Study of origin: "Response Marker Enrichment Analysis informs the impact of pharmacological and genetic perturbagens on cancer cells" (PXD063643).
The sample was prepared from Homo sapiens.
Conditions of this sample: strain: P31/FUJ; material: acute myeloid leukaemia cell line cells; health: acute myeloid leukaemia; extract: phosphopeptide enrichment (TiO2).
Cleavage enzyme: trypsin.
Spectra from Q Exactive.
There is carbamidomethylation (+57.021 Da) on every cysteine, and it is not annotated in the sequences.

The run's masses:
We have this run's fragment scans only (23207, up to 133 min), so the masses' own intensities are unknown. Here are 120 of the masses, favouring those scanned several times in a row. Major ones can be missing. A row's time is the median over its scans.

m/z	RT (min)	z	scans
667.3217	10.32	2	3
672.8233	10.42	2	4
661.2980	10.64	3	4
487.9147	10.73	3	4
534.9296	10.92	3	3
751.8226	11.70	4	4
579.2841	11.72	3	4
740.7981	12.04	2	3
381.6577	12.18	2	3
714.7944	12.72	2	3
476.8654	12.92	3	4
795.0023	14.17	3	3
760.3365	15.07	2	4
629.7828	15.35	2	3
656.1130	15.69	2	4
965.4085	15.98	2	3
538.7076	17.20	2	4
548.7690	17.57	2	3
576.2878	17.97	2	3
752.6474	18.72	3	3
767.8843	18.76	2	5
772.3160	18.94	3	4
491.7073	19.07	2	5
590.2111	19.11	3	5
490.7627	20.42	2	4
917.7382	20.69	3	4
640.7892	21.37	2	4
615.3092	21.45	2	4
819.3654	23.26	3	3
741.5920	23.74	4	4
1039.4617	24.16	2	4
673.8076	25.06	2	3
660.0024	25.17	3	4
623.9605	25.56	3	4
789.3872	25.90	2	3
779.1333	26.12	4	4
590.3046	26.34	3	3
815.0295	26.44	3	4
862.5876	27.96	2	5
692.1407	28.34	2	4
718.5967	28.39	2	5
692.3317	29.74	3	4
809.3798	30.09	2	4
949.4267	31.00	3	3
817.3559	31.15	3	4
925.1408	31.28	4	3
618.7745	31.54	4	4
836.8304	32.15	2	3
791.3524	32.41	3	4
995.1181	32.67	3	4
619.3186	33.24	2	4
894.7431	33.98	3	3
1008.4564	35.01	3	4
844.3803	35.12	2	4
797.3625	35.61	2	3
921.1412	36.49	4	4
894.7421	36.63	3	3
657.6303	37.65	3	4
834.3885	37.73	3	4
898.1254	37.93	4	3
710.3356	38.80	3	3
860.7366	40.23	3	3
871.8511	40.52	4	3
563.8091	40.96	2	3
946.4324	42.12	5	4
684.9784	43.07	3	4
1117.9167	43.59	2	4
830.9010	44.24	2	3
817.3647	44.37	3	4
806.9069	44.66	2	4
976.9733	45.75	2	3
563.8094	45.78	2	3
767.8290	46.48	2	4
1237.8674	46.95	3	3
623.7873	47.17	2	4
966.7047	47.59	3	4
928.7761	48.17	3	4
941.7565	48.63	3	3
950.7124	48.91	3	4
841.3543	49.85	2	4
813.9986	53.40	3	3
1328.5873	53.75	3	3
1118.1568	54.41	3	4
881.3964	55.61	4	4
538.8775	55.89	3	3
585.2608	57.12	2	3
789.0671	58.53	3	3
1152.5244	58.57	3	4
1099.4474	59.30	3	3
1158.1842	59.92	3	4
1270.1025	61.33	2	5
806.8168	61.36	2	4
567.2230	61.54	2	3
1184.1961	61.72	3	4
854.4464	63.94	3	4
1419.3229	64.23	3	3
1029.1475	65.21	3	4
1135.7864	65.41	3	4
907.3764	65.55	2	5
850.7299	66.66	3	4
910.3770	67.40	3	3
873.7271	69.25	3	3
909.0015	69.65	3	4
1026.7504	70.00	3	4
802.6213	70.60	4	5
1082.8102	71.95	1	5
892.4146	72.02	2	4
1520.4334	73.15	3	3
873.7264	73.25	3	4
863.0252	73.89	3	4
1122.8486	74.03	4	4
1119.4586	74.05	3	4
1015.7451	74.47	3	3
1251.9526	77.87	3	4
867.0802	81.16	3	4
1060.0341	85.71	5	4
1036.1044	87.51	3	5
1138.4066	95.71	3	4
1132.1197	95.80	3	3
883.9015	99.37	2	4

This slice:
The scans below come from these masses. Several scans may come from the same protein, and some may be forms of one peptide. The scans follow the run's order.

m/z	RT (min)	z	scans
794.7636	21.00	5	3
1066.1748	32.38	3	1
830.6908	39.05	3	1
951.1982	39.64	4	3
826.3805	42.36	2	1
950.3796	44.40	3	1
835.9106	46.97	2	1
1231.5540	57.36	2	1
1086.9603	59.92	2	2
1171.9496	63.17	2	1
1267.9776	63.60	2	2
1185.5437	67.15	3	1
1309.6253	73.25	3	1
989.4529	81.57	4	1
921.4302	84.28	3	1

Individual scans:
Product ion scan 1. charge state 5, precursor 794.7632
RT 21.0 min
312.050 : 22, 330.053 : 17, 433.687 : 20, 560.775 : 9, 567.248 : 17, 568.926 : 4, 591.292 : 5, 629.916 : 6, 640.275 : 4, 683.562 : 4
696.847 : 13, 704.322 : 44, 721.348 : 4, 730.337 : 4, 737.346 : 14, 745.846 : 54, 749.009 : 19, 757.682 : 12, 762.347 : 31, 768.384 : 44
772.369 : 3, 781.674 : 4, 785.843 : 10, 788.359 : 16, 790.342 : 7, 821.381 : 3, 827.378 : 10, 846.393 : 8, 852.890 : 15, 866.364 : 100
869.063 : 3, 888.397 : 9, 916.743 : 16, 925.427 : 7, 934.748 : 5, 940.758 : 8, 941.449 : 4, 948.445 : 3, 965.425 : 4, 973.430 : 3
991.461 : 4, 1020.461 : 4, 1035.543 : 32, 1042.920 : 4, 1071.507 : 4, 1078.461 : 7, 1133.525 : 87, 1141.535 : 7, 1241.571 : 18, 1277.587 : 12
Peaks accounted for: y6+ (640.275) | y8+ +PE (866.364) | y8++ (433.687) | y9+ +V (965.425) | y11+ +PA (1133.525) | b5+ (591.292) | b10++ (560.775) | b13++ +SAE (704.322) | b15++ +PA (788.359) | b16++ +E (852.890) | b16+++ (568.926) | b17++ +A (888.397) | y8-H3PO4+ (768.384) | y11-H3PO4+ (1035.543)
Proposed peptide: HEPVQPSAHHSAEPAEAGKAETSEGSGSAPAVPEASAS[+79.9663]PK, 0.75; HEPVQPSAHHSAEPAEAGKAETSEGSGSAPAVPEAS[+79.9663]ASPK, 0.15
Protein: Methyl-CpG-binding protein 2 (MECP2, P51608)

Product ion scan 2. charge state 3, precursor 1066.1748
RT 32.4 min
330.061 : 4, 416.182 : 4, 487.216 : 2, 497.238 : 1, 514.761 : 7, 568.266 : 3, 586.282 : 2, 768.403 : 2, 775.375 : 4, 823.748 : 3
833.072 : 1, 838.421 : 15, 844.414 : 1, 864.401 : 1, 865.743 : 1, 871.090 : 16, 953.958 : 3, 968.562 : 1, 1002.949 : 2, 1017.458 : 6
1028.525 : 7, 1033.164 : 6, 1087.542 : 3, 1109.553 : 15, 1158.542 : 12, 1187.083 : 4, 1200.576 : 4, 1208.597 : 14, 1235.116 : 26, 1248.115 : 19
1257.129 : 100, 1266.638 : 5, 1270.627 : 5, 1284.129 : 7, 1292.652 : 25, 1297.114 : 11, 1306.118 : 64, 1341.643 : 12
Peaks accounted for: y7+ (775.375) | y9+ +PR (1028.525) | y18++ (1002.949) | y21++ +PLT (1158.542) | y24++ +PPT (1306.118) | y25++ +A (1341.643) | b6+ (586.282) | y18-H3PO4++ (953.958) | y21-H3PO4++ (1109.553) | y23-H3PO4++ (1208.597) | y24-H3PO4++ (1257.129) | y24-H2O++ (1297.114) | y25-H3PO4++ (1292.652) | b5-H2O+ (497.238) | b6-H2O+ (568.266) | b9-NH3+ (864.401)
Proposed peptide: GTQEVAPPTPLTPTSHTANTS[+79.9663]PRPVSGMER, 0.65; GTQEVAPPTPLTPTS[+79.9663]HTANTSPRPVSGMER, 0.10; GTQEVAPPTPLTPTSHT[+79.9663]ANTSPRPVSGMER, 0.05
Protein: Casein kinase I isoform delta (CSNK1D, P48730), if the peptide is right

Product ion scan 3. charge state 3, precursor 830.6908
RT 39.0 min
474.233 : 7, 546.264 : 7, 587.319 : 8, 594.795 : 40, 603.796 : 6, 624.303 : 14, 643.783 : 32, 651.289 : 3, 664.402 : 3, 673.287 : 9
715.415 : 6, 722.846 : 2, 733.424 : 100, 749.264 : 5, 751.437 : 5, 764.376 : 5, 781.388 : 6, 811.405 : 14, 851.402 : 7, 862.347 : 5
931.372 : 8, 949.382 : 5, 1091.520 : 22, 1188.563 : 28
Peaks accounted for: y7+ (811.405) | y12++ (643.783) | b6+ (749.264) | b7+ +L (862.347) | b8+ +S (949.382) | b12++ (651.289) | y11-H3PO4+ (1091.520) | y11-H3PO4++ (546.264) | y12-H3PO4+ (1188.563) | y12-H3PO4++ (594.795) | b7-H3PO4+ (764.376) | b8-H3PO4+ (851.402) | b8-H2O+ (931.372)
Proposed peptide: AHS[+79.9663]LMELSPSAPPGGS[+79.9663]PHLDSSR, 0.85
Protein: Stromal interaction molecule 1 (STIM1, Q13586)

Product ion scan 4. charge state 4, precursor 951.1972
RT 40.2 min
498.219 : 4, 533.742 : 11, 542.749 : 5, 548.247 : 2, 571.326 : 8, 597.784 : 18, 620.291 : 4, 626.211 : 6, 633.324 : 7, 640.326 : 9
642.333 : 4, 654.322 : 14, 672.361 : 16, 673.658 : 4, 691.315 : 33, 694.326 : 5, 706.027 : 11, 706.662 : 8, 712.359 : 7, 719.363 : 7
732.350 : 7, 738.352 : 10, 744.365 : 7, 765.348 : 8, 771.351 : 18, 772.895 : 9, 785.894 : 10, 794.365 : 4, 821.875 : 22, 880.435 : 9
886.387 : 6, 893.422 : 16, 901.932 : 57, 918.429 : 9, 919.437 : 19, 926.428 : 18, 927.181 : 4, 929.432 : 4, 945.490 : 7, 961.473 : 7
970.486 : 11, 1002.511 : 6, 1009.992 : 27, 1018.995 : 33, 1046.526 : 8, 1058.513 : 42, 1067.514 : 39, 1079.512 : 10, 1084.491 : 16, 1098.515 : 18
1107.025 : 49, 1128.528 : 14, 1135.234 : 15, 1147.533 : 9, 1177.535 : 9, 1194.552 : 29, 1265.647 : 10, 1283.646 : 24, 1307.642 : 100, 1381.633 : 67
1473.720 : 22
Peaks accounted for: y5+ (620.291) | y14++ (821.875) | y14+++ (548.247) | y32++++ (926.428) | b10+ (1194.552) | b10++ (597.784) | b11+ +L (1307.642) | b11++ (654.322) | y14-H3PO4++ (772.895) | y17-H3PO4++ (961.473) | y18-H3PO4++ (1009.992) | y19-H3PO4++ (1058.513) | y20-H3PO4++ (1107.025) | y20-NH3++ (1147.533) | b10-NH3+ (1177.535) | b13-H2O+ (1473.720) | b14-H2O++ (785.894)
Proposed peptide: VKEVHDELEDLPSPPPPLS[+79.9663]PPPTTS[+79.9663]PHKQTEDK, 0.45; VKEVHDELEDLPS[+79.9663]PPPPLSPPPTTS[+79.9663]PHKQTEDK, 0.30; VKEVHDELEDLPSPPPPLS[+79.9663]PPPTT[+79.9663]SPHKQTEDK, 0.05
Protein: Gephyrin (GPHN, Q9NQX3), if the peptide is right

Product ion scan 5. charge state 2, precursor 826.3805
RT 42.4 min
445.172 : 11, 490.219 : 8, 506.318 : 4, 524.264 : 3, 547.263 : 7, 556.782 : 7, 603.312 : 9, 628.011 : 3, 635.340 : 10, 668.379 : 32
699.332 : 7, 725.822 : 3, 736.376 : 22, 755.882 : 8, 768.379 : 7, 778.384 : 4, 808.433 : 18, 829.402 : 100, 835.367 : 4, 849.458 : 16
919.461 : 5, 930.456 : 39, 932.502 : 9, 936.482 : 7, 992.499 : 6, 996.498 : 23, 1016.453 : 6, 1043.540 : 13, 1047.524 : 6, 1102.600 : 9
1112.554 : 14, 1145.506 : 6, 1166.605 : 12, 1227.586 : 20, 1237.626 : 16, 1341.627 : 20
Peaks accounted for: y5+ (603.312) | y7+ +PE (829.402) | y8+ +T (930.456) | y9+ +L (1043.540) | y10-H3PO4+ (1112.554) | y10-H3PO4++ (556.782) | y11-H3PO4+ (1227.586) | y12-H3PO4+ (1341.627) | b10-NH3+ (1145.506)
Proposed peptide: VLNDS[+79.9663]LTPEIEADR, 0.99
Protein: Dachshund homolog 1 (DACH1, Q9UI36)

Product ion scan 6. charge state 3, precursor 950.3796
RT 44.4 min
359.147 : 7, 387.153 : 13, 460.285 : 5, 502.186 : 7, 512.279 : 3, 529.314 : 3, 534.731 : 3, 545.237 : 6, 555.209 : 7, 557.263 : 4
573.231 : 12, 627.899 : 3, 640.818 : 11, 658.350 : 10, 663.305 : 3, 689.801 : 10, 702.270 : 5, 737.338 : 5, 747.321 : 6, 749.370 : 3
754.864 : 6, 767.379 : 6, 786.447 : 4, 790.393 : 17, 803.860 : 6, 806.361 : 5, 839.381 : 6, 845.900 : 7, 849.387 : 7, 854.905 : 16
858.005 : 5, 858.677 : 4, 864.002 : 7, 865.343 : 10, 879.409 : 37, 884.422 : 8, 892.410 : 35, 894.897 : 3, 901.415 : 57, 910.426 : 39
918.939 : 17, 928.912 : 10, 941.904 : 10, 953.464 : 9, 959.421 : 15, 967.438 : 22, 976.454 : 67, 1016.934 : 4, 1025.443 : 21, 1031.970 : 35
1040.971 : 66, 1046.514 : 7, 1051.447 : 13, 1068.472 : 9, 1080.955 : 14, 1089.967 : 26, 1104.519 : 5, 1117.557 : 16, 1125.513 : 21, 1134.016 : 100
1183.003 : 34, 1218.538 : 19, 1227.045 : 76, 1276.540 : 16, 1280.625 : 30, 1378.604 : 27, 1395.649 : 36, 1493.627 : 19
Peaks accounted for: y4+ (460.285) | y7+ +KES[+79.9663] (884.422) | y16++ (1016.934) | b4+ (387.153) | b5+ +W (573.231) | b6+ +E (702.270) | y5-H3PO4+ (529.314) | y6-H3PO4+ (658.350) | y7-H3PO4+ (786.447) | y9-H3PO4+ (1068.472) | y9-H3PO4++ (534.731) | y11-H3PO4+ (1378.604) | y11-H3PO4++ (689.801) | y12-H3PO4+ (1493.627) | y12-H3PO4++ (747.321) | y13-H3PO4++ (803.860) | y14-H3PO4++ (839.381) | y17-H3PO4++ (1025.443) | y18-H3PO4++ (1089.967) | y19-H3PO4++ (1183.003) | b5-H2O+ (555.209) | a5+ (545.237)
Proposed peptide: AEGEWEDQEALDYFS[+79.9663]DKES[+79.9663]GKQK, 0.70; AEGEWEDQEALDY[+79.9663]FSDKES[+79.9663]GKQK, 0.30
Protein: Bcl-2-associated transcription factor 1 (BCLAF1, Q9NYF8)

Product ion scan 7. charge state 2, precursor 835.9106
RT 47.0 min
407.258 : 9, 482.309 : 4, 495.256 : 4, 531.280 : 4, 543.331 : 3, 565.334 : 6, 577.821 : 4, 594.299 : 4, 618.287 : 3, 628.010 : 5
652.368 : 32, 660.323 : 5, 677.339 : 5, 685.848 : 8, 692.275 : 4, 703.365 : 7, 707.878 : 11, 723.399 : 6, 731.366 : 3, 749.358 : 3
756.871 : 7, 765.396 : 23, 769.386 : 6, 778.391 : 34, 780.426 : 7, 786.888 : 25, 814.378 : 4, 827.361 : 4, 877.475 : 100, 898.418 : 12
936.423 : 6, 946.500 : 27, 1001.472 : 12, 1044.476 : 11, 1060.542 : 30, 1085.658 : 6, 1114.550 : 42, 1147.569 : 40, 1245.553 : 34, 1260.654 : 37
Peaks accounted for: y3+ +FLK (407.258) | y5+ +SA (565.334) | y6+ +S (652.368) | y7+ +A (723.399) | y8+ +G (780.426) | y9+ +P (877.475) | y10+ +S[+79.9663] (1044.476) | y12+ +SN (1245.553) | y10-H3PO4+ (946.500) | y11-H3PO4+ (1060.542) | y12-H3PO4+ (1147.569) | y13-H3PO4+ (1260.654)
Proposed peptide: ALQLSNS[+79.9663]PGASSAFLK, 0.99
Protein: A-kinase anchor protein 13 (AKAP13, Q12802)

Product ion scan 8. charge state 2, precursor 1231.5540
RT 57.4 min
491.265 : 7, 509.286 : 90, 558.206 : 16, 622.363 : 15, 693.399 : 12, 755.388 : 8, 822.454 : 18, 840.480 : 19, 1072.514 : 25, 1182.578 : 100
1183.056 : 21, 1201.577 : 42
Peaks accounted for: y5+ (622.363) | y6+ +A (693.399) | y10+ (1201.577)
Proposed peptide: LSIFDANES[+79.9663]GFESYEALPQHK, 0.45; LS[+79.9663]IFDANESGFESYEALPQHK, 0.35; LSIFDANESGFES[+79.9663]YEALPQHK, 0.05
Protein: DNA (cytosine-5)-methyltransferase 1 (DNMT1, P26358)

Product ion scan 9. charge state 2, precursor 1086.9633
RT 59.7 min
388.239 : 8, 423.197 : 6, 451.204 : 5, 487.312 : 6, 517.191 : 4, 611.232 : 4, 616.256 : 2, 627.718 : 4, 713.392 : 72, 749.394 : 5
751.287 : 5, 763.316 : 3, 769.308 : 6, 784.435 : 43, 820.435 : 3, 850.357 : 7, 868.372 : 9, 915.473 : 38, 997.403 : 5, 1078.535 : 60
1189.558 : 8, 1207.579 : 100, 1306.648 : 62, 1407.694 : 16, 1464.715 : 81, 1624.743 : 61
Peaks accounted for: y6+ (713.392) | y7+ +A (784.435) | y8+ +M (915.473) | y9+ +Y (1078.535) | y10+ +E (1207.579) | y11+ +V (1306.648) | y12+ +T (1407.694) | y13+ +G (1464.715) | y14+ +C (1624.743) | y10-H2O+ (1189.558) | b5-H3PO4+ (611.232) | b8-H3PO4+ (868.372) | b9-H3PO4+ (997.403)
Proposed peptide: AYS[+79.9663]FCGTVEYMAPEVVNR, 0.99
Protein: Ribosomal protein S6 kinase alpha-3 (RPS6KA3, P51812) (or a close relative)

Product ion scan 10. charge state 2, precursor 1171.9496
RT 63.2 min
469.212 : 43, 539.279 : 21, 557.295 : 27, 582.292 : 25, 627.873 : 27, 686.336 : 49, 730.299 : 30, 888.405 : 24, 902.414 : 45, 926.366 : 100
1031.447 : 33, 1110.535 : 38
Peaks accounted for: b5+ (557.295) | b6+ +E (686.336) | b8+ +SE (902.414) | b9+ +E (1031.447) | b5-H2O+ (539.279) | b13-H3PO4++ (730.299) | b17-H3PO4++ (926.366)
Proposed peptide: VEAKEESEES[+79.9663]DEDMGFGLFD, 0.85
Protein: Large ribosomal subunit protein uL10 (RPLP0, P05388) (or a close relative)

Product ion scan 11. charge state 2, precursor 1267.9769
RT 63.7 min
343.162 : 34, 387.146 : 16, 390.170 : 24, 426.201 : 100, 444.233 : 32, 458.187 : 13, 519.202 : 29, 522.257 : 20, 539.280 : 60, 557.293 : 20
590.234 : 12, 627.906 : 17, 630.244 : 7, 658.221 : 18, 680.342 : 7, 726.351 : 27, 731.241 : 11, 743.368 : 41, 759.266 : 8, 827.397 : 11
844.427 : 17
Peaks accounted for: y5+ (519.202) | y6+ +A (590.234) | b3+ +DNL (343.162) | b5+ +TL (557.293) | b6+ +W (743.368) | b7+ +T (844.427) | y8-NH3+ (759.266) | b4-H2O+ (426.201) | b5-H2O+ (539.280) | b6-NH3+ (726.351) | b7-NH3+ (827.397)
Proposed peptide: DNLTLWTSDS[+79.9663]AGEECDAAEGAEN, 0.55; DNLTLWTS[+79.9663]DSAGEECDAAEGAEN, 0.35
Protein: 14-3-3 protein theta (YWHAQ, P27348)

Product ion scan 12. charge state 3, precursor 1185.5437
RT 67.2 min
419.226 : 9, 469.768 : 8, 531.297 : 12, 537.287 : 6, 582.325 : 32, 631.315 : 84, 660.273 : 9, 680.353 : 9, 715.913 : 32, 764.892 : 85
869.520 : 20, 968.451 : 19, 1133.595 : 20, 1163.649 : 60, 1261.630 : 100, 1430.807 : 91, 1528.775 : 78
Peaks accounted for: y4+ (531.297) | y7+ +PLK (869.520) | y10+ +PQS[+79.9663] (1261.630) | y10++ (631.315) | y13+ +PAV (1528.775) | y13++ (764.892) | b7+ (660.273) | y8-H3PO4++ (469.768) | y10-H3PO4+ (1163.649) | y10-H3PO4++ (582.325) | y13-H3PO4+ (1430.807) | y13-H3PO4++ (715.913)
Proposed peptide: SGEVDATSDQEES[+79.9663]VAWALAPAVPQS[+79.9663]PLKNELR, 0.20; SGEVDATS[+79.9663]DQEESVAWALAPAVPQS[+79.9663]PLKNELR, 0.20; S[+79.9663]GEVDATSDQEESVAWALAPAVPQS[+79.9663]PLKNELR, 0.10; SGEVDAT[+79.9663]SDQEESVAWALAPAVPQS[+79.9663]PLKNELR, 0.10
Protein: Holliday junction recognition protein (HJURP, Q8NCD3), if the peptide is right

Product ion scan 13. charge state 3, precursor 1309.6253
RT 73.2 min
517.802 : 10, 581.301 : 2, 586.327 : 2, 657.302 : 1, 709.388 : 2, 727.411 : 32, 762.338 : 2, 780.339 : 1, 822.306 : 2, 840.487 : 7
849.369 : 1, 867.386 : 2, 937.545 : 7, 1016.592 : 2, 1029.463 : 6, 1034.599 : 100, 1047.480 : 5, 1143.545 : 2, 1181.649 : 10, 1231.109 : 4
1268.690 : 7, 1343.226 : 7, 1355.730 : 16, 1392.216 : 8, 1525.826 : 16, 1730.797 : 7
Peaks accounted for: y8+ (727.411) | y9+ +L (840.487) | y10+ +P (937.545) | y11+ +P (1034.599) | y11++ (517.802) | y12+ +F (1181.649) | y13+ +S (1268.690) | y14+ +S (1355.730) | y16+ +GL (1525.826) | b7+ (780.339) | b8+ +S (867.386) | b7-H2O+ (762.338) | b8-H2O+ (849.369) | b10-H3PO4+ (1047.480) | b16-H3PO4+ (1730.797)
Proposed peptide: FTSSQTQSPT[+79.9663]PPKPPS[+79.9663]PSFELGLSSFPPLPGAAGNLK, 0.50; FTSSQTQS[+79.9663]PTPPKPPS[+79.9663]PSFELGLSSFPPLPGAAGNLK, 0.10; FTSSQTQSPT[+79.9663]PPKPPSPS[+79.9663]FELGLSSFPPLPGAAGNLK, 0.10; FTSSQTQSPTPPKPPS[+79.9663]PS[+79.9663]FELGLSSFPPLPGAAGNLK, 0.10
Protein: La-related protein 4B (LARP4B, Q92615), if the peptide is right

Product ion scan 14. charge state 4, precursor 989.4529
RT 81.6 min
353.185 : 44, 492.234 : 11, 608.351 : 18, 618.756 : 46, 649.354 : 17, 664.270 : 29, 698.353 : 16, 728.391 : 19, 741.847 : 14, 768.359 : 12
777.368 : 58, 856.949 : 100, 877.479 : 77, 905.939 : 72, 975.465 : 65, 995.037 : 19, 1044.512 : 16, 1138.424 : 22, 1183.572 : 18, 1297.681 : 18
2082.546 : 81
Peaks accounted for: y9+ (975.465) | y13++ (698.353) | y14++ +S (741.847) | y15++ +A (777.368) | y18++ +GSI (905.939) | b3+ +[-17.0265]-QIQ (353.185) | y6-H3PO4+ (608.351) | y9-H3PO4+ (877.479) | y13-H3PO4+ (1297.681) | y13-H3PO4++ (649.354) | y15-H3PO4++ (728.391) | y15-H2O++ (768.359) | y18-H3PO4++ (856.949) | y20-H3PO4++ (995.037)
Proposed peptide: [-17.0265]-QIQPS[+79.9663]PPWSYDQSYQYLGSIASPSVHPATPIS[+79.9663]PGR, 0.25; [-17.0265]-QIQPSPPWS[+79.9663]YDQSYQYLGSIASPSVHPATPIS[+79.9663]PGR, 0.10; [-17.0265]-QIQPSPPWSYDQS[+79.9663]YQYLGSIASPSVHPATPIS[+79.9663]PGR, 0.10; [-17.0265]-QIQPSPPWSY[+79.9663]DQSYQYLGSIASPSVHPATPIS[+79.9663]PGR, 0.05
Protein: Runt-related transcription factor 1 (RUNX1, Q01196), if the peptide is right

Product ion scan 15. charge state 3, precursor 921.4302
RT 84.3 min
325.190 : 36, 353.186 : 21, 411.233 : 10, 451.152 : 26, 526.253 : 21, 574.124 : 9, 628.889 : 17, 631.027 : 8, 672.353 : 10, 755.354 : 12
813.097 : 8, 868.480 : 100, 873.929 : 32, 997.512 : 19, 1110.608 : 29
Peaks accounted for: y6+ (672.353) | y8+ +PV (868.480) | y9+ +E (997.512) | y10+ +L (1110.608) | b4+ (451.152) | b4-H3PO4+ (353.186)
Proposed peptide: SS[+79.9663]PVPEM[+15.9949]LEESQELLEPVVDDVPK, 0.45; S[+79.9663]SPVPEM[+15.9949]LEESQELLEPVVDDVPK, 0.10
Protein: DENN domain-containing protein 4C (DENND4C, Q5VZ89), if the peptide is right

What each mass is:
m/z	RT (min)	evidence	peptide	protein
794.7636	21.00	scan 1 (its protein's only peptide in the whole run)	HEPVQPSAHHSAEPAEAGKAETSEGSGSAPAVPEASAS[+79.9663]PK (site uncertain)	MECP2 (rests on one peptide)
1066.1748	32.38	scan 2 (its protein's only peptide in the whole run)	GTQEVAPPTPLTPTSHTANTS[+79.9663]PRPVSGMER (uncertain)	CSNK1D, if the peptide is right (rests on one peptide)
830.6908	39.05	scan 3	AHS[+79.9663]LMELSPSAPPGGS[+79.9663]PHLDSSR	STIM1
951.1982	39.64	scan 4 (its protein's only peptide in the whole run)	VKEVHDELEDLPSPPPPLS[+79.9663]PPPTTS[+79.9663]PHKQTEDK (only a guess)	GPHN, if the peptide is right (rests on one peptide)
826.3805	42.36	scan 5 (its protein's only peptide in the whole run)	VLNDS[+79.9663]LTPEIEADR	DACH1 (rests on one peptide)
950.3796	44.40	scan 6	AEGEWEDQEALDYFS[+79.9663]DKES[+79.9663]GKQK (site uncertain)	BCLAF1
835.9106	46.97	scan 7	ALQLSNS[+79.9663]PGASSAFLK	AKAP13
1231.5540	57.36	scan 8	LSIFDANES[+79.9663]GFESYEALPQHK (site uncertain)	DNMT1
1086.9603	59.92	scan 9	AYS[+79.9663]FCGTVEYMAPEVVNR	RPS6KA3 (or a close relative)
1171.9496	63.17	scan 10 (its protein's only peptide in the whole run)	VEAKEESEES[+79.9663]DEDMGFGLFD	RPLP0 (or a close relative) (rests on one peptide)
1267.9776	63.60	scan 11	DNLTLWTSDS[+79.9663]AGEECDAAEGAEN (site uncertain)	YWHAQ
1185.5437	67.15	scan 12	SGEVDATSDQEES[+79.9663]VAWALAPAVPQS[+79.9663]PLKNELR (only a guess)	HJURP, if the peptide is right
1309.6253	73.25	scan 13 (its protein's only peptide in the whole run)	FTSSQTQSPT[+79.9663]PPKPPS[+79.9663]PSFELGLSSFPPLPGAAGNLK (uncertain)	LARP4B, if the peptide is right (rests on one peptide)
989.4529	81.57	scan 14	[-17.0265]-QIQPS[+79.9663]PPWSYDQSYQYLGSIASPSVHPATPIS[+79.9663]PGR (only a guess)	RUNX1, if the peptide is right
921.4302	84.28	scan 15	SS[+79.9663]PVPEM[+15.9949]LEESQELLEPVVDDVPK (only a guess)	DENND4C, if the peptide is right